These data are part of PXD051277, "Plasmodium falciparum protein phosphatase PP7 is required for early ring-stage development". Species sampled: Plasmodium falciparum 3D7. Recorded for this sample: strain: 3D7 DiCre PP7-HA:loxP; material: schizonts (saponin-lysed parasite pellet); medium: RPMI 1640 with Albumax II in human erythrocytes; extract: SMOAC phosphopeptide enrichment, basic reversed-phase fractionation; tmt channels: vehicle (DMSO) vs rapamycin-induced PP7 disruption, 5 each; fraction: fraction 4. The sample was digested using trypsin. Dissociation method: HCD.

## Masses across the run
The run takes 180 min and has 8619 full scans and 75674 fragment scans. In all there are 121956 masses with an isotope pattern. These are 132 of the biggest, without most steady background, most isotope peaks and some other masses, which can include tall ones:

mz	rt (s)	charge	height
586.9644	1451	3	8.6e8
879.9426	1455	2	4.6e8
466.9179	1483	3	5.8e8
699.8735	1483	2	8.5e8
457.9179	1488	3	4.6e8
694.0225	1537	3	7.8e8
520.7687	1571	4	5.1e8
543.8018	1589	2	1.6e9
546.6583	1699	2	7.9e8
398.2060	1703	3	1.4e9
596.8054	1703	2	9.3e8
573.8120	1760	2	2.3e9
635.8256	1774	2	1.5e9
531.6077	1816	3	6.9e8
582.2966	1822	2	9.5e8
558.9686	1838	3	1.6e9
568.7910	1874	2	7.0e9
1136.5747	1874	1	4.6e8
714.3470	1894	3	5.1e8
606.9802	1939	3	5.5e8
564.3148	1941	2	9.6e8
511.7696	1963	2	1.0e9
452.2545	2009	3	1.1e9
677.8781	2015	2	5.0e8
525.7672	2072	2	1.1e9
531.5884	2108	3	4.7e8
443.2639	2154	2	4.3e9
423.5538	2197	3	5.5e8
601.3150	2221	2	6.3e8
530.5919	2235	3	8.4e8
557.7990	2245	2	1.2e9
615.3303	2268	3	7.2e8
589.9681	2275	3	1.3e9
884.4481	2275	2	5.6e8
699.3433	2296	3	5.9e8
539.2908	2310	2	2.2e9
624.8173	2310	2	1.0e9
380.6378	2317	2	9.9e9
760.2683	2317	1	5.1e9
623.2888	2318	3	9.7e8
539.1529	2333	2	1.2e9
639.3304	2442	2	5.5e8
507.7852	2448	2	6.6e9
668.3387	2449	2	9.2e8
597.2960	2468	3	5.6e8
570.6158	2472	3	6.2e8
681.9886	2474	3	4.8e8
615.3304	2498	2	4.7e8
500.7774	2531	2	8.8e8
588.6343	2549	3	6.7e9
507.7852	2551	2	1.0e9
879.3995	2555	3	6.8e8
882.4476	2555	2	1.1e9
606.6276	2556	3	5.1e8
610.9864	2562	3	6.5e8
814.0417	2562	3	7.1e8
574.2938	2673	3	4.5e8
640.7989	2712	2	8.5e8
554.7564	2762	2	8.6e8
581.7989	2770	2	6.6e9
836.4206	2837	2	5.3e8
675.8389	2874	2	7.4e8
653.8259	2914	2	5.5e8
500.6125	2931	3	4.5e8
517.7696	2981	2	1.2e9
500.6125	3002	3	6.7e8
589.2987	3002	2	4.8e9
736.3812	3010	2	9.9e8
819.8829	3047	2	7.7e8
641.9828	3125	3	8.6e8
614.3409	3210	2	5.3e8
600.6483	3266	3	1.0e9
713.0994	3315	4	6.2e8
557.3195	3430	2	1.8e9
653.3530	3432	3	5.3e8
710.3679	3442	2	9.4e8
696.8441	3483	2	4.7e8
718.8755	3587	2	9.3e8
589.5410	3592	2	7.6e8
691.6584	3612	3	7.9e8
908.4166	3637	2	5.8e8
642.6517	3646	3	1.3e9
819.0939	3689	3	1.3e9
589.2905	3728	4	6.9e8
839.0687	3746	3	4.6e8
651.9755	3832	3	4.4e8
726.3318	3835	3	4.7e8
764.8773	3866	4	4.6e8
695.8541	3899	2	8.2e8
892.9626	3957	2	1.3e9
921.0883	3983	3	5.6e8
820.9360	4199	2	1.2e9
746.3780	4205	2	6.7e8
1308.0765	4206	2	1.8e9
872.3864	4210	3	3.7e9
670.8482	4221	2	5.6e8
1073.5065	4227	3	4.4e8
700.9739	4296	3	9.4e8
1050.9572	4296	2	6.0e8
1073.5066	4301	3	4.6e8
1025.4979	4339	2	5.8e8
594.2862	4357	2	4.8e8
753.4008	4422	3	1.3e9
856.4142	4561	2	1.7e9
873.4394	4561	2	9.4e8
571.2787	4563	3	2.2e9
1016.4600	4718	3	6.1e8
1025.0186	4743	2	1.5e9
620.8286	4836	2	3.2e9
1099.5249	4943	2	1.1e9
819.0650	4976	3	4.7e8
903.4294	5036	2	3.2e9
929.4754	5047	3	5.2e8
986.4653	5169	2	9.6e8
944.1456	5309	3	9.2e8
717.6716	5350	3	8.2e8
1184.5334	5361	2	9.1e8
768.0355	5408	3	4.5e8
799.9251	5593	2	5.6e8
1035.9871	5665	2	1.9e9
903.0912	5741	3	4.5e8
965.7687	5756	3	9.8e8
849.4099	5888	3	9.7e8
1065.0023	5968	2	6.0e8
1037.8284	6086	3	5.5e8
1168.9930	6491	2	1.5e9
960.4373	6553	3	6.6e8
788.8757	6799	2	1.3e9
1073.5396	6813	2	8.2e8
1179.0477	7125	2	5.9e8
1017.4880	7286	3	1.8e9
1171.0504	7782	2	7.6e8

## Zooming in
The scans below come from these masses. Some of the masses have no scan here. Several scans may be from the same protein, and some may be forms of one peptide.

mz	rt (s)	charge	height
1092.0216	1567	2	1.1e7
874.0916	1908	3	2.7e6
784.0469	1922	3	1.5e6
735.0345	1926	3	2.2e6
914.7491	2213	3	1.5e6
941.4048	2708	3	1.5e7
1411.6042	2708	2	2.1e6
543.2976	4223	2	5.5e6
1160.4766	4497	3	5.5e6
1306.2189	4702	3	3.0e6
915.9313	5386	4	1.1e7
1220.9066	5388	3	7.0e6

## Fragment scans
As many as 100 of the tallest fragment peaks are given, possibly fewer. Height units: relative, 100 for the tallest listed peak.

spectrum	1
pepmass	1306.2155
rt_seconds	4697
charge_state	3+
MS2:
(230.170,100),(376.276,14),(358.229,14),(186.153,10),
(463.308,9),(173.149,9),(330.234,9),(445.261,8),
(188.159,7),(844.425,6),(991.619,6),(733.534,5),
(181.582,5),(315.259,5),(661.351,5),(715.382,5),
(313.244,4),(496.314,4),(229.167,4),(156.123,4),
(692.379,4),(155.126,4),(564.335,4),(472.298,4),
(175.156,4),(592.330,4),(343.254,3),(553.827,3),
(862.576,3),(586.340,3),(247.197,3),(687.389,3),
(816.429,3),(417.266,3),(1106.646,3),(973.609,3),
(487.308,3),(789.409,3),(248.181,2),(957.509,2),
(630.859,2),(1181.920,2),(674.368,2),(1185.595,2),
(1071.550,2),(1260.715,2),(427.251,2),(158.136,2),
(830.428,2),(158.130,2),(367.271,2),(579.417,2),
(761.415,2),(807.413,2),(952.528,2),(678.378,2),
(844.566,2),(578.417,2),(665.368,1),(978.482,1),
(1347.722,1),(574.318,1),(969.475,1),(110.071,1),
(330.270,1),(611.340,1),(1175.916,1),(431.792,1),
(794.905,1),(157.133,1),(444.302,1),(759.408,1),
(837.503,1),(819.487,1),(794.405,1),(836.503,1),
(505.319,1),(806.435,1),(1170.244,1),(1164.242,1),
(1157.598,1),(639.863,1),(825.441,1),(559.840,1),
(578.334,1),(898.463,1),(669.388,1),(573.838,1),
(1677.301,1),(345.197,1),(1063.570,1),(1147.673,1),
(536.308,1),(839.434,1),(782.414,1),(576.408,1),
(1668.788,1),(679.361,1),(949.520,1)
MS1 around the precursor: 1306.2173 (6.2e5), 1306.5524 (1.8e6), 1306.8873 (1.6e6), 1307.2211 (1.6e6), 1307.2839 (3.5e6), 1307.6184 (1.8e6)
Candidates, best first:
- [+229.1629]-QSFS[+79.9663]QK[+229.1629]NSSENY[+79.9663]DNGS[+79.9663]GS[+79.9663]DDEEK[+229.1629]K[+229.1629] | very weak
- [+229.1629]-QSFSQK[+229.1629]NSS[+79.9663]ENY[+79.9663]DNGS[+79.9663]GS[+79.9663]DDEEK[+229.1629]K[+229.1629] | very weak
- [+229.1629]-QSFSQK[+229.1629]NS[+79.9663]SENY[+79.9663]DNGS[+79.9663]GS[+79.9663]DDEEK[+229.1629]K[+229.1629] | very weak
The doubt is over which residue is modified.
Source protein: Uncharacterized protein (PF3D7_0822900, Q8IB63), if the peptide is right
Peak annotations under the best match: 230.17 intact tag; 330.23 a1; 358.23 b1; 367.27 y2^2+; 376.28 y1; 417.27 a2; 427.25 b2-18; 431.79 y3^2+; 445.26 b2; 487.31 y4-18^2+; 496.31 y4^2+; 553.83 y5^2+; 564.34 a3; 573.84 b6-98^2+; 574.32 b3-18; 592.33 b3; 611.34 y6^2+; 630.86 b7-98^2+; 661.35 b4-98; 674.37 b8-98^2+; 733.53 y2; 782.41 b10-98^2+; 789.41 b5-98; 839.43 b11-98^2+; 844.57 y3-18; 862.58 y3; 973.61 y4-18; 991.62 y4; 1106.65 y5; 1260.72 b7-98

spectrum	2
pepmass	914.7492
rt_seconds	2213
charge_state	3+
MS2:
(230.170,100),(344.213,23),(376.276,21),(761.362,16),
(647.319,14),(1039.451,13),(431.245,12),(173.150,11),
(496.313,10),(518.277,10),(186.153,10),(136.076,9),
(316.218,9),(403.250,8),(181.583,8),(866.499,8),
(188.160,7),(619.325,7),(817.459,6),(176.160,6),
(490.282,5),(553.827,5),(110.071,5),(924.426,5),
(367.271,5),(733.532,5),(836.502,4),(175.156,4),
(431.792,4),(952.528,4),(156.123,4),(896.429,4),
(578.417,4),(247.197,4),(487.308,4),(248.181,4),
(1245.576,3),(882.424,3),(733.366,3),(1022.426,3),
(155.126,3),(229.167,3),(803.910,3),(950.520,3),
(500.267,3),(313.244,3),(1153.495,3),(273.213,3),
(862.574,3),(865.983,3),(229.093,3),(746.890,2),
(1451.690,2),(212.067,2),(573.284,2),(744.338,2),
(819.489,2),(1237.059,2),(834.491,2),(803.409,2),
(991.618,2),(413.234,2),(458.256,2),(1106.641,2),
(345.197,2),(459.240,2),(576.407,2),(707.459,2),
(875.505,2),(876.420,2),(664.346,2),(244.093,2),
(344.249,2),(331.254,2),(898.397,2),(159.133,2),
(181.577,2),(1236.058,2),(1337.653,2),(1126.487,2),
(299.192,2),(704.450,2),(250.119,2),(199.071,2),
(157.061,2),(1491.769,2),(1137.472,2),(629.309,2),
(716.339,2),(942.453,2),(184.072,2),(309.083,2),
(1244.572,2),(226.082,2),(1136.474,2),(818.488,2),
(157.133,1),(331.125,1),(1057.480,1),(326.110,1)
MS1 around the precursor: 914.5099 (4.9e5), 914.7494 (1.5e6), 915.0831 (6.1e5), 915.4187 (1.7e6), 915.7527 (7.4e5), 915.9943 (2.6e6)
Candidates, best first:
- [+229.1629]-NSSENYDNGS[+79.9663]GSDDEEK[+229.1629]K[+229.1629] | weak
- [+229.1629]-NSSENYDNGSGS[+79.9663]DDEEK[+229.1629]K[+229.1629] | weak
The doubt is over which residue is modified.
Source protein: Uncharacterized protein (PF3D7_0822900, Q8IB63)
Peak annotations under the best match: 136.08 Y immonium; 226.08 EN-18 internal; 230.17 intact tag; 244.09 EN internal; 316.22 a1; 331.13 SEN internal; 344.21 b1; 367.27 y2^2+; 376.28 y1; 403.25 a2; 413.23 b2-18; 431.25 b2; 431.79 y3^2+; 487.31 y4-18^2+; 490.28 a3; 496.31 y4^2+; 500.27 b3-18; 518.28 b3; 553.83 y5^2+; 619.33 a4; 629.31 b4-18; 647.32 b4; 733.37 a5; 733.53 y2; 744.34 b5-17; 761.36 b5; 803.41 y11-98^2+; 803.91 y11-98^2+ isotope; 862.57 y3; 896.43 a6; 924.43 b6; 942.45 y13-98^2+; 991.62 y4; 1022.43 b7-17; 1039.45 b7; 1106.64 y5; 1136.47 b8-17; 1137.47 b8-17 isotope; 1153.50 b8; 1491.77 y10-98

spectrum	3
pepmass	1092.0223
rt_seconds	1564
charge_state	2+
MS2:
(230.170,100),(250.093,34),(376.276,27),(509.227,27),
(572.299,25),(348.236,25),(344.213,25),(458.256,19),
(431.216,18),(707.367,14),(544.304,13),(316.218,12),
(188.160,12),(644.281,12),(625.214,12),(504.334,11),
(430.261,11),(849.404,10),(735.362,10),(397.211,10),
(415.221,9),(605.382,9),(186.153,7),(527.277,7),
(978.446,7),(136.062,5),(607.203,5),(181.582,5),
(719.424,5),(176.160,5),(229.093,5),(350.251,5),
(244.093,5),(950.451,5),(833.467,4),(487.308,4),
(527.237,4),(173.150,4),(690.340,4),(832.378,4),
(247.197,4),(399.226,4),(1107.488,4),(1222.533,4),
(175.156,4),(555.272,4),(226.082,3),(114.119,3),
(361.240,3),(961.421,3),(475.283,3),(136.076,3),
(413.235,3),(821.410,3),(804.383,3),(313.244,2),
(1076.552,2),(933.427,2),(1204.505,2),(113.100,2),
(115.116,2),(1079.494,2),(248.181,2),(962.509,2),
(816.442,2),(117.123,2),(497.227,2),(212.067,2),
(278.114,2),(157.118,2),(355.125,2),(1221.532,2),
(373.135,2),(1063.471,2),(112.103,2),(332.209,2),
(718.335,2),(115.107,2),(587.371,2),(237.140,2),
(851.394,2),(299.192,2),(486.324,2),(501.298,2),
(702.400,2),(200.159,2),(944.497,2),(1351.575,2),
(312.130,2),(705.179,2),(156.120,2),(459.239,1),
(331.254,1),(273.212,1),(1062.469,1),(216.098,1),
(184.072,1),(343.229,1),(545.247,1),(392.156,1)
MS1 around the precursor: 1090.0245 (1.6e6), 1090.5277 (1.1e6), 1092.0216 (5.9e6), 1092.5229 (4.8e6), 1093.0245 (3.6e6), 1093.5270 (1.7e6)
Candidates, best first:
- [+229.1629]-NNNYNEENENNTQK[+229.1629] | very strong
Source protein: Uncharacterized protein (PF3D7_0822900, Q8IB63)
Peak annotations: 136.08 Y immonium; 230.17 intact tag; 316.22 a1; 344.21 b1; 355.13 NEE-18 internal; 373.14 NEE internal; 376.28 y1; 392.16 NNY internal; 430.26 a2; 458.26 b2; 486.32 y2-18; 487.31 y2-17; 504.33 y2; 544.30 a3; 555.27 b3-17; 572.30 b3; 587.37 y3-18; 605.38 y3; 702.40 y4-17; 707.37 a4; 718.34 b4-17; 719.42 y4; 735.36 b4; 816.44 y5-17; 821.41 a5; 832.38 b5-17; 833.47 y5; 849.40 b5; 944.50 y6-18; 950.45 a6; 961.42 b6-17; 962.51 y6; 978.45 b6; 1076.55 y7; 1079.49 a7; 1107.49 b7; 1204.51 b8-17; 1221.53 b8

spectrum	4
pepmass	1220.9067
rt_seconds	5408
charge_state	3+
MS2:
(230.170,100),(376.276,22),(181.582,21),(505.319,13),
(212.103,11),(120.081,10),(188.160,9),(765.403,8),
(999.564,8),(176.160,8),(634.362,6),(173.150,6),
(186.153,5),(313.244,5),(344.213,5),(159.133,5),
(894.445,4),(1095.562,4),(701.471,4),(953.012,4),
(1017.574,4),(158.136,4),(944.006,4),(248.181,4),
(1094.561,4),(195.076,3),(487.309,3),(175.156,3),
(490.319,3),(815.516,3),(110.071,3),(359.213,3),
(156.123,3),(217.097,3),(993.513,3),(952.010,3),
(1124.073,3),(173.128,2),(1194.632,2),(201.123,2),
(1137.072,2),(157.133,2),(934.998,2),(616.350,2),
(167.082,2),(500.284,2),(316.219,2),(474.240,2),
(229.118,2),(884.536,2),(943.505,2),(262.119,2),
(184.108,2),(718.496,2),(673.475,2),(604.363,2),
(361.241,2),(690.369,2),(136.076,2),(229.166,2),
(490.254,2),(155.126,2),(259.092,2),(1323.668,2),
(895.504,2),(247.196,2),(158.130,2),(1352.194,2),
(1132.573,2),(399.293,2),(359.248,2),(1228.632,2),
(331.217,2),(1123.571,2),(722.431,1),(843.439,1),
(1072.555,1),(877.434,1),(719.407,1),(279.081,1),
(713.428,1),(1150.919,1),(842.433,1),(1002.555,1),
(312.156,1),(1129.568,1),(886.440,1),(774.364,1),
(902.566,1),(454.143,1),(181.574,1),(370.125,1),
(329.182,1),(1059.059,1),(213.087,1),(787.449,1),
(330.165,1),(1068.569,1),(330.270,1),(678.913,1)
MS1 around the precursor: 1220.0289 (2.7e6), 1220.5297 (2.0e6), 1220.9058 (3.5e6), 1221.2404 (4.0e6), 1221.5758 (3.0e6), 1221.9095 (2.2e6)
Candidates, best first:
- [+229.1629]-NK[+229.1629]NS[+79.9663]DK[+229.1629]SET[+79.9663]NDEEEVTVEMEEK[+229.1629] | weak
- [+229.1629]-NK[+229.1629]NS[+79.9663]DK[+229.1629]SETNDEEEVT[+79.9663]VEMEEK[+229.1629] | very weak
- [+229.1629]-NK[+229.1629]NS[+79.9663]DK[+229.1629]S[+79.9663]ETNDEEEVTVEMEEK[+229.1629] | very weak
- [+229.1629]-NK[+229.1629]NSDK[+229.1629]S[+79.9663]ET[+79.9663]NDEEEVTVEMEEK[+229.1629] | very weak
The doubt is over which residue is modified.
Source protein: Uncharacterized protein (PF3D7_0822900, Q8IB63)
Peak annotations under the best match: 230.17 intact tag; 312.16 EVT-18 internal; 316.22 a1; 330.17 EVT internal; 344.21 b1; 359.25 y1-17; 376.28 y1; 487.31 y2-18; 500.28 b5-98^2+; 505.32 y2; 616.35 y3-18; 634.36 y3; 673.48 a2; 678.91 b6-98^2+; 701.47 b2; 722.43 b7-98^2+; 765.40 y4; 815.52 b3; 884.54 b4-98; 894.45 y5; 993.51 y6; 999.56 b5-98; 1094.56 y7; 1095.56 y7 isotope

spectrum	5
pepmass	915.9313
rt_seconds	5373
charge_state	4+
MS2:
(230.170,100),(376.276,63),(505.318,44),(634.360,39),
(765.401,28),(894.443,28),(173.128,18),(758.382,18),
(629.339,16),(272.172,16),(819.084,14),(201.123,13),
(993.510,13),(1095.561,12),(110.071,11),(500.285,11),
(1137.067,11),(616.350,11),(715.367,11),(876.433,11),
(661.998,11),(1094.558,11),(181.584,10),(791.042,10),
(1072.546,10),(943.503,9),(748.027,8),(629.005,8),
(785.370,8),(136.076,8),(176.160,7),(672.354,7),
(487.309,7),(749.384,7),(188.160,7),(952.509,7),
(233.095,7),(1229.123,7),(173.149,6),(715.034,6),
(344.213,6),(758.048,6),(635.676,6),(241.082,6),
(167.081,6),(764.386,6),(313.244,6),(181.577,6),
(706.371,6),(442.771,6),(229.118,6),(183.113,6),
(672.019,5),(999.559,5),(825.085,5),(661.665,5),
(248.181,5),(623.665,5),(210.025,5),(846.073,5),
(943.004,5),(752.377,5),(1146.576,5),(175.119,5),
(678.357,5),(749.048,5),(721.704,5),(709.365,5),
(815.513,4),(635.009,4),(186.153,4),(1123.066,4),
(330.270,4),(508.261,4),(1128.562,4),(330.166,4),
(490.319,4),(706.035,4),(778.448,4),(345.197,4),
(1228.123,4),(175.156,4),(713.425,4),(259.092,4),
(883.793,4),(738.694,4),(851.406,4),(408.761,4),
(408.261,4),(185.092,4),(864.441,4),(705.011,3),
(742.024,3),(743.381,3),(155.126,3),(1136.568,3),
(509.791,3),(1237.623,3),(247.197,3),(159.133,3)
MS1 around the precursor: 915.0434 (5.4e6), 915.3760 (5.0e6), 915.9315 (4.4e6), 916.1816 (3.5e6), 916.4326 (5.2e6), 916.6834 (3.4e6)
Candidates, best first:
- [+229.1629]-NK[+229.1629]NS[+79.9663]DK[+229.1629]S[+79.9663]ETNDEEEVTVEMEEK[+229.1629] | moderate
- [+229.1629]-NK[+229.1629]NS[+79.9663]DK[+229.1629]SET[+79.9663]NDEEEVTVEMEEK[+229.1629] | very weak
The doubt is over which residue is modified.
Source protein: Uncharacterized protein (PF3D7_0822900, Q8IB63)
Peak annotations under the best match: 230.17 intact tag; 330.17 EVT internal; 344.21 b1; 376.28 y1; 408.26 b3^2+; 408.76 b3^2+ isotope; 442.77 b4-98^2+; 487.31 y2-18; 500.29 b5-98^2+; 505.32 y2; 616.35 y3-18; 634.36 y3; 765.40 y4; 815.51 b3; 876.43 y5-18; 894.44 y5; 993.51 y6; 999.56 b5-98; 1094.56 y7; 1095.56 y7 isotope

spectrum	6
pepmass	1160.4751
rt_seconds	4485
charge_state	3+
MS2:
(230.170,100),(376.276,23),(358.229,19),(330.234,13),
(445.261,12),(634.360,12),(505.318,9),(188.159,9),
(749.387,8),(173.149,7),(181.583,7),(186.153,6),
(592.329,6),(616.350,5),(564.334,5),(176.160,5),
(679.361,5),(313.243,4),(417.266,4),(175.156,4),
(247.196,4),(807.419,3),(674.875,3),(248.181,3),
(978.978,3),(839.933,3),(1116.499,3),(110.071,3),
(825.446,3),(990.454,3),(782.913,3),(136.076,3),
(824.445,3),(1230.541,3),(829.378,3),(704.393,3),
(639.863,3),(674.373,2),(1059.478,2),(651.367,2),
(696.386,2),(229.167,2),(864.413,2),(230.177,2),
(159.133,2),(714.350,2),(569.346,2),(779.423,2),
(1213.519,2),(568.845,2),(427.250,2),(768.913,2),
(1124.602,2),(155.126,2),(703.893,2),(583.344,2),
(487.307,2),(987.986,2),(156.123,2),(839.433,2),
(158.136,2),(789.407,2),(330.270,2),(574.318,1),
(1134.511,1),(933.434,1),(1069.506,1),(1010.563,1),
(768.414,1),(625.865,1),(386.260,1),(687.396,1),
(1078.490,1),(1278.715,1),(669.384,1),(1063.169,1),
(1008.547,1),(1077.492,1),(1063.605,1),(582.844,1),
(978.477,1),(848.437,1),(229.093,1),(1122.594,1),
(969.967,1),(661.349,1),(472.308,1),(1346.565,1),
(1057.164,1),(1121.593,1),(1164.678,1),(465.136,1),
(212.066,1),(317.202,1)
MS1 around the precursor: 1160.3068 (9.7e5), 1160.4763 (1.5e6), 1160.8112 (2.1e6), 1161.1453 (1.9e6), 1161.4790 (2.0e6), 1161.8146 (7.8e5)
Candidates, best first:
- [+229.1629]-QSFSQK[+229.1629]NS[+79.9663]SENY[+79.9663]DNGSGS[+79.9663]DDEEK[+229.1629] | weak
- [+229.1629]-QSFSQK[+229.1629]NS[+79.9663]SENYDNGS[+79.9663]GS[+79.9663]DDEEK[+229.1629] | very weak
- [+229.1629]-QSFSQK[+229.1629]NSS[+79.9663]ENY[+79.9663]DNGSGS[+79.9663]DDEEK[+229.1629] | very weak
- [+229.1629]-QSFSQK[+229.1629]NS[+79.9663]S[+79.9663]ENYDNGSGS[+79.9663]DDEEK[+229.1629] | very weak
The doubt is over which residue is modified.
Source protein: Uncharacterized protein (PF3D7_0822900, Q8IB63)
Peak annotations under the best match: 136.08 Y immonium; 230.17 intact tag; 330.23 a1; 358.23 b1; 376.28 y1; 417.27 a2; 427.25 b2-18; 445.26 b2; 487.31 y2-18; 505.32 y2; 564.33 a3; 574.32 b3-18; 582.84 b6^2+; 592.33 b3; 616.35 y3-18; 634.36 y3; 639.86 b7^2+; 651.37 a4; 661.35 b4-18; 674.37 b8-98^2+; 674.88 b8-98^2+ isotope; 679.36 b4; 687.40 SQK[+229.1629]N internal; 749.39 y4; 779.42 a5; 789.41 b5-18; 807.42 b5; 839.43 b11-98^2+; 839.93 b11-98^2+ isotope; 864.41 y5; 933.43 y6-98; 990.45 y7-98; 1077.49 y8-98; 1078.49 y8-98 isotope; 1134.51 y9-98; 1164.68 b6; 1278.72 b7

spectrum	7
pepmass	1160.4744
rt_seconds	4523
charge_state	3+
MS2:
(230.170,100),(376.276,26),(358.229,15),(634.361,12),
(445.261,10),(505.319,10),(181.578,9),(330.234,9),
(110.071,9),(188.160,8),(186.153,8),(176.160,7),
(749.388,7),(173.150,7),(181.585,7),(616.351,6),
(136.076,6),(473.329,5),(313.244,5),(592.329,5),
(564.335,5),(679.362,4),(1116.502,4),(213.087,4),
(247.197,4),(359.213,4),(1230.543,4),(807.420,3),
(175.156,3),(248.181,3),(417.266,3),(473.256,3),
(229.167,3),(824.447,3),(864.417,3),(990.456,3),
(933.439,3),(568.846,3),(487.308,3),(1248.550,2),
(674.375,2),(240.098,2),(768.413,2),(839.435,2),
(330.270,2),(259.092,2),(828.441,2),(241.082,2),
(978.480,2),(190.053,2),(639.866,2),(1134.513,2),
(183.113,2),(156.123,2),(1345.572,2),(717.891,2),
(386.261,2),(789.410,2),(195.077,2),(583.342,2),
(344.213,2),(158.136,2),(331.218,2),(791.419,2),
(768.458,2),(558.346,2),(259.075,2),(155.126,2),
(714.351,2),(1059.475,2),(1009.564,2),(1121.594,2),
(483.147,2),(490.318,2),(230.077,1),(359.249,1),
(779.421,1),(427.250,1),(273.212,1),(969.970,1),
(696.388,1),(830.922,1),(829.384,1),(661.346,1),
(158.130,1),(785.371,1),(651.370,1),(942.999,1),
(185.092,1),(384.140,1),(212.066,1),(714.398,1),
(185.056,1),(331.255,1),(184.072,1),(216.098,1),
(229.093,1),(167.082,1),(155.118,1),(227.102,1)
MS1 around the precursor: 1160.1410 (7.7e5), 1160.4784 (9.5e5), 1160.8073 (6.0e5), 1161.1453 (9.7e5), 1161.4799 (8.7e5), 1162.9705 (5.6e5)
Candidates, best first:
- [+229.1629]-QSFSQK[+229.1629]NS[+79.9663]SENY[+79.9663]DNGSGS[+79.9663]DDEEK[+229.1629] | weak
- [+229.1629]-QSFSQK[+229.1629]NS[+79.9663]SENYDNGS[+79.9663]GS[+79.9663]DDEEK[+229.1629] | very weak
- [+229.1629]-QSFSQK[+229.1629]NSS[+79.9663]ENY[+79.9663]DNGSGS[+79.9663]DDEEK[+229.1629] | very weak
- [+229.1629]-QSFSQK[+229.1629]NS[+79.9663]SENY[+79.9663]DNGS[+79.9663]GSDDEEK[+229.1629] | very weak
The doubt is over which residue is modified.
Source protein: Uncharacterized protein (PF3D7_0822900, Q8IB63)
Peak annotations under the best match: 136.08 Y immonium; 230.17 intact tag; 330.23 a1; 358.23 b1; 359.25 y1-17; 376.28 y1; 417.27 a2; 427.25 b2-18; 445.26 b2; 487.31 y2-18; 505.32 y2; 564.34 a3; 592.33 b3; 616.35 y3-18; 634.36 y3; 639.87 b7^2+; 651.37 a4; 661.35 b4-18; 674.38 b8-98^2+; 679.36 b4; 714.35 b8-18^2+; 717.89 b9-98^2+; 749.39 y4; 779.42 a5; 789.41 b5-18; 807.42 b5; 839.44 b11-98^2+; 864.42 y5; 933.44 y6-98; 990.46 y7-98; 1134.51 y9-98; 1248.55 y10-98

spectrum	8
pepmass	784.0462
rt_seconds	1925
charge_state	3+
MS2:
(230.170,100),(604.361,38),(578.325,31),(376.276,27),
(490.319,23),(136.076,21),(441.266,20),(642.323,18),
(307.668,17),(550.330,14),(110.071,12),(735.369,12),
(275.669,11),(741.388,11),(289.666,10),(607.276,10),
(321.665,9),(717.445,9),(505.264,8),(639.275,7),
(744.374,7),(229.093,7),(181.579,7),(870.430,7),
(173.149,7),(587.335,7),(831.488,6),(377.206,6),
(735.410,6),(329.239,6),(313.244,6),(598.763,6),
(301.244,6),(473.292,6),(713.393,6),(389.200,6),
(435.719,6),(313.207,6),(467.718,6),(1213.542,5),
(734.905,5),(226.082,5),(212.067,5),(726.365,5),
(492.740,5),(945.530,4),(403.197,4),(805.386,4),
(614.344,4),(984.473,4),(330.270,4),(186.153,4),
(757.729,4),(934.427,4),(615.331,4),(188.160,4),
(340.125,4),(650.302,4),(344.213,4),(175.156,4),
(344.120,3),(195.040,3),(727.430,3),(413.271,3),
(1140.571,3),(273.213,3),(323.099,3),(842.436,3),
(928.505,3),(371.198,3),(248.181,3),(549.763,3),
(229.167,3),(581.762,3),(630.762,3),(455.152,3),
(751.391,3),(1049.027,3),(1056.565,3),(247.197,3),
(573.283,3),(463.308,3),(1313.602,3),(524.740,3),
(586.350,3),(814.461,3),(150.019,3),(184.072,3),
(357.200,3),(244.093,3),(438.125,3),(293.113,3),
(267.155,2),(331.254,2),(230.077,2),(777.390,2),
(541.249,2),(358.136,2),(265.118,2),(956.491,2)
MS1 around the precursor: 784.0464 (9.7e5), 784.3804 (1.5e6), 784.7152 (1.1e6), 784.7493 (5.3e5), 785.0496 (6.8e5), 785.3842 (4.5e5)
Candidates, best first:
- [+229.1629]-M[+15.9949]QHYENNDQNNINNK[+229.1629] | very strong
Source protein: Uncharacterized protein (PF3D7_0822900, Q8IB63)
Peak annotations: 110.07 H immonium; 136.08 Y immonium; 230.17 intact tag; 321.67 b3^2+; 340.13 ENN-18 internal; 344.12 NND internal; 358.14 ENN internal; 376.28 y1; 377.21 b1; 403.20 b4^2+; 441.27 b2-64; 467.72 b5^2+; 473.29 y2-17; 490.32 y2; 505.26 b2; 524.74 b6^2+; 578.33 b3-64; 581.76 b7^2+; 586.35 y3-18; 587.34 y3-17; 604.36 y3; 630.76 b8-17^2+; 639.28 b8^2+; 642.32 b3; 717.45 y4; 741.39 b4-64; 777.39 a4; 805.39 b4; 814.46 y5-17; 831.49 y5; 870.43 b5-64; 928.51 y6-17; 934.43 b5; 945.53 y6; 984.47 b6-64; 1056.57 y7-17; 1213.54 b8-64

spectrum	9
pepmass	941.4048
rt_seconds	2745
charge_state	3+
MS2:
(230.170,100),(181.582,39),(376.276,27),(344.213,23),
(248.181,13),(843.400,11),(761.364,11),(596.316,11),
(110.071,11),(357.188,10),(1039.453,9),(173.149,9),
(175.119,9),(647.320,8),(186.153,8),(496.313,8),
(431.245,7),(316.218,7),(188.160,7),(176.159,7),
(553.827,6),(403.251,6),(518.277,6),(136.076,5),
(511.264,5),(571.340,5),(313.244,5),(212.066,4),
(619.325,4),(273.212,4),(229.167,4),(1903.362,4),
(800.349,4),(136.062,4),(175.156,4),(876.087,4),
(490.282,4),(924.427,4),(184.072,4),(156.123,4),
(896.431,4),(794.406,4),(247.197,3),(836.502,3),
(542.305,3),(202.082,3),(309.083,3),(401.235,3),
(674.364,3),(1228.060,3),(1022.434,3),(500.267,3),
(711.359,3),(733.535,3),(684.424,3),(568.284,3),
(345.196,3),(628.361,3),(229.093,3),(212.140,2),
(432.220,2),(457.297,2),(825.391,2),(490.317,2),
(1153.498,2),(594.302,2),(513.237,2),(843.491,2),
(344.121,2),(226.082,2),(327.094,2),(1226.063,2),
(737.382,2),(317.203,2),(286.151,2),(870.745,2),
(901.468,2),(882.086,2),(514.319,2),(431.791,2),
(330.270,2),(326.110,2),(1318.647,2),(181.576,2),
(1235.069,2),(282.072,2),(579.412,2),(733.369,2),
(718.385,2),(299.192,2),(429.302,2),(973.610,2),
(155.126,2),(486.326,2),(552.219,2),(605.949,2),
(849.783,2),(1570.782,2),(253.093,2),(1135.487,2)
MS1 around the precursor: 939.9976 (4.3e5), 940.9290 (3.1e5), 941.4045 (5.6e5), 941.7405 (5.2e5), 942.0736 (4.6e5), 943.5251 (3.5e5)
Candidates, best first:
- [+229.1629]-NSSENYDNGS[+79.9663]GS[+79.9663]DDEEK[+229.1629]K[+229.1629] | very strong
Source protein: Uncharacterized protein (PF3D7_0822900, Q8IB63)
Peak annotations: 136.08 Y immonium; 230.17 intact tag; 316.22 a1; 344.21 b1; 376.28 y1; 403.25 a2; 431.25 b2; 431.79 y3^2+; 490.28 a3; 496.31 y4^2+; 500.27 b3-18; 518.28 b3; 553.83 y5^2+; 619.33 a4; 647.32 b4; 674.36 y8-98^2+; 733.37 a5; 733.54 y2; 761.36 b5; 843.40 y11-98^2+; 896.43 a6; 924.43 b6; 973.61 y4-18; 1022.43 b7-17; 1039.45 b7; 1135.49 b8-18; 1153.50 b8

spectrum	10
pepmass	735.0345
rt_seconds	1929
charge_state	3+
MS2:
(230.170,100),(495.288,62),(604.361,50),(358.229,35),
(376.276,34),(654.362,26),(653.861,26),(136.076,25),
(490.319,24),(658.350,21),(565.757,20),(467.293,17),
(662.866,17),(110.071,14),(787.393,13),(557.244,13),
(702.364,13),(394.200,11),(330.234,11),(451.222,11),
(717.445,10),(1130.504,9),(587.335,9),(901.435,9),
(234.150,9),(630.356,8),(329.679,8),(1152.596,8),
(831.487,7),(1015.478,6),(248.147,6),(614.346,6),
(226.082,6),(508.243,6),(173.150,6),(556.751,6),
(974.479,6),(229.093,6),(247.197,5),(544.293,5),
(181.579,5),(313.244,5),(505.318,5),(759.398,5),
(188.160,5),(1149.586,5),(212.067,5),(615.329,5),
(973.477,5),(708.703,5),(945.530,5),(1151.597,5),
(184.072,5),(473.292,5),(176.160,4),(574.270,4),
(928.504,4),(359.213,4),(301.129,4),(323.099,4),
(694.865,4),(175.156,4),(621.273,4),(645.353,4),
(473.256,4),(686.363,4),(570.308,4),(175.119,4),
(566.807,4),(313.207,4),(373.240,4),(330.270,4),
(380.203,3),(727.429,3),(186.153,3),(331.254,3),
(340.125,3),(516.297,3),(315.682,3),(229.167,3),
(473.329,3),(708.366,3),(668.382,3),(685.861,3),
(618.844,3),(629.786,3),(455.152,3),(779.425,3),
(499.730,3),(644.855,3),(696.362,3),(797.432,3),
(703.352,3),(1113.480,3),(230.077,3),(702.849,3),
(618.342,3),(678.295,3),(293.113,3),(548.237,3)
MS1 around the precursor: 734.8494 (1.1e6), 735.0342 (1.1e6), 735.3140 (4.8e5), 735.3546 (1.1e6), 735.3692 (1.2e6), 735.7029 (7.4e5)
Against scan 8, this peptide measures about 147.04 Da lighter. Recurring here: scan 8's y1, y2, y3, y4, y5 and y6. Shifted by that mass, divided by the ion's charge: that scan's b2 to 358.23 (b1 here), b3 to 495.29 (b2 here), b3^2+ to 248.15 (b2^2+ here), b4 to 658.35 (b3 here), b4^2+ to 329.68 (b3^2+ here).
Candidates, best first:
- [+229.1629]-QHYENNDQNNINNK[+229.1629] | very strong
Source protein: Uncharacterized protein (PF3D7_0822900, Q8IB63)
Peak annotations: 110.07 H immonium; 136.08 Y immonium; 229.09 NN internal; 230.08 ND internal; 230.17 intact tag; 248.15 b2^2+; 293.11 YE internal; 301.13 HY internal; 329.68 b3^2+; 330.23 a1; 358.23 b1; 376.28 y1; 394.20 b4^2+; 451.22 b5^2+; 467.29 a2; 473.29 y2-17; 490.32 y2; 495.29 b2; 499.73 b6-17^2+; 508.24 b6^2+; 556.75 b7-18^2+; 557.24 b7-17^2+; 565.76 b7^2+; 587.34 y3-17; 604.36 y3; 621.27 b8-17^2+; 629.79 b8^2+; 630.36 a3; 658.35 b3; 678.30 b9-17^2+; 717.45 y4; 759.40 a4; 787.39 b4; 831.49 y5; 901.44 b5; 928.50 y6-17; 945.53 y6; 1015.48 b6; 1113.48 b7-17; 1130.50 b7

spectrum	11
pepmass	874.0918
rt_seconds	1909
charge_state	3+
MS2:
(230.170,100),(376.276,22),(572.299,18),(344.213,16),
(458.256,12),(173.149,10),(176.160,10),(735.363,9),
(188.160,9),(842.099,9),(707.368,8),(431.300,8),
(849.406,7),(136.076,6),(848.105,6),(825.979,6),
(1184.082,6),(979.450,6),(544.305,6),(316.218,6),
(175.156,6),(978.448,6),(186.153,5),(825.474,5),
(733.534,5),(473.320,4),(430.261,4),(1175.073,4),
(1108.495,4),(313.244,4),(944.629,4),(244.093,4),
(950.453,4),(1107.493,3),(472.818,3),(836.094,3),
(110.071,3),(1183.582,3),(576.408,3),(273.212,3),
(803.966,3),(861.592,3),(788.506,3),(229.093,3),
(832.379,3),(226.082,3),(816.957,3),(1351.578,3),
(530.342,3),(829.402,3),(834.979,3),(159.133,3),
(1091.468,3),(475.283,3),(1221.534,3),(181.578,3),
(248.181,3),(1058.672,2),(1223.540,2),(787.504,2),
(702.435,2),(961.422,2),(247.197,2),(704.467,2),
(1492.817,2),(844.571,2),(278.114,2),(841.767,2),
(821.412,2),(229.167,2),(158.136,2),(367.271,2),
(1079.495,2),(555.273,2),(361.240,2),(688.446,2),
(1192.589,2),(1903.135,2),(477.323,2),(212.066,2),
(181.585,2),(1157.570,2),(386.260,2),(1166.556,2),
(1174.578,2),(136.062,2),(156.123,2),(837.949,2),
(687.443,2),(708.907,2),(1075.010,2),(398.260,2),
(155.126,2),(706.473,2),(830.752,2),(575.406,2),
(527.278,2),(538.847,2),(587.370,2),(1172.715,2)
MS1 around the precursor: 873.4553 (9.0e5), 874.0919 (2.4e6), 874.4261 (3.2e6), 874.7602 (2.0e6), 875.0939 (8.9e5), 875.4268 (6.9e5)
Compared with scan 3, this peptide measures about 437.22 Da heavier. Shared peaks include scan 3's b2, b3, b4, b5, b6, b7, b8 and y1.
Candidates, best first:
- [+229.1629]-NNNYNEENENNT[+79.9663]QK[+229.1629]K[+229.1629] | very strong
Source protein: Uncharacterized protein (PF3D7_0822900, Q8IB63)
Peak annotations: 136.08 Y immonium; 230.17 intact tag; 316.22 a1; 344.21 b1; 367.27 y2^2+; 376.28 y1; 430.26 a2; 431.30 y3^2+; 458.26 b2; 472.82 y4-98^2+; 544.31 a3; 555.27 b3-17; 572.30 b3; 707.37 a4; 733.53 y2; 735.36 b4; 821.41 a5; 832.38 b5-17; 844.57 y3-17; 849.41 b5; 861.59 y3; 944.63 y4-98; 950.45 a6; 961.42 b6-17; 978.45 b6; 979.45 b6 isotope; 1058.67 y5-98; 1079.50 a7; 1107.49 b7; 1108.50 b7 isotope; 1172.72 y6-98; 1221.53 b8

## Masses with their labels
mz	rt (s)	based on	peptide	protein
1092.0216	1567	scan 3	[+229.1629]-NNNYNEENENNTQK[+229.1629]	Uncharacterized protein (Q8IB63)
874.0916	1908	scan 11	[+229.1629]-NNNYNEENENNT[+79.9663]QK[+229.1629]K[+229.1629]	Uncharacterized protein (Q8IB63)
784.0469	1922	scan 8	[+229.1629]-M[+15.9949]QHYENNDQNNINNK[+229.1629]	Uncharacterized protein (Q8IB63)
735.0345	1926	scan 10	[+229.1629]-QHYENNDQNNINNK[+229.1629]	Uncharacterized protein (Q8IB63)
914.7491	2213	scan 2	[+229.1629]-NSSENYDNGS[+79.9663]GSDDEEK[+229.1629]K[+229.1629] (site uncertain)	Uncharacterized protein (Q8IB63)
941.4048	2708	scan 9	[+229.1629]-NSSENYDNGS[+79.9663]GS[+79.9663]DDEEK[+229.1629]K[+229.1629]	Uncharacterized protein (Q8IB63)
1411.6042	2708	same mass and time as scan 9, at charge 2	[+229.1629]-NSSENYDNGS[+79.9663]GS[+79.9663]DDEEK[+229.1629]K[+229.1629]	Uncharacterized protein (Q8IB63)
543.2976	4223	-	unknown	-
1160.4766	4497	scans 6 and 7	[+229.1629]-QSFSQK[+229.1629]NS[+79.9663]SENY[+79.9663]DNGSGS[+79.9663]DDEEK[+229.1629] (site uncertain)	Uncharacterized protein (Q8IB63)
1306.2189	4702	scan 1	[+229.1629]-QSFS[+79.9663]QK[+229.1629]NSSENY[+79.9663]DNGS[+79.9663]GS[+79.9663]DDEEK[+229.1629]K[+229.1629] (only a guess)	Uncharacterized protein (Q8IB63), if the peptide is right
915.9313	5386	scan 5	[+229.1629]-NK[+229.1629]NS[+79.9663]DK[+229.1629]S[+79.9663]ETNDEEEVTVEMEEK[+229.1629] (site uncertain)	Uncharacterized protein (Q8IB63)
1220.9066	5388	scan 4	[+229.1629]-NK[+229.1629]NS[+79.9663]DK[+229.1629]SET[+79.9663]NDEEEVTVEMEEK[+229.1629] (site uncertain)	Uncharacterized protein (Q8IB63)

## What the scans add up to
- Scans 2, 3, 4, 5, 6, 7, 8, 9, 10 and 11: 7 peptides of Uncharacterized protein (PF3D7_0822900, Q8IB63). These scans cover residues 89-103, 160-198 and 215-236 of its 1176 residues. Scan 1 may belong here too.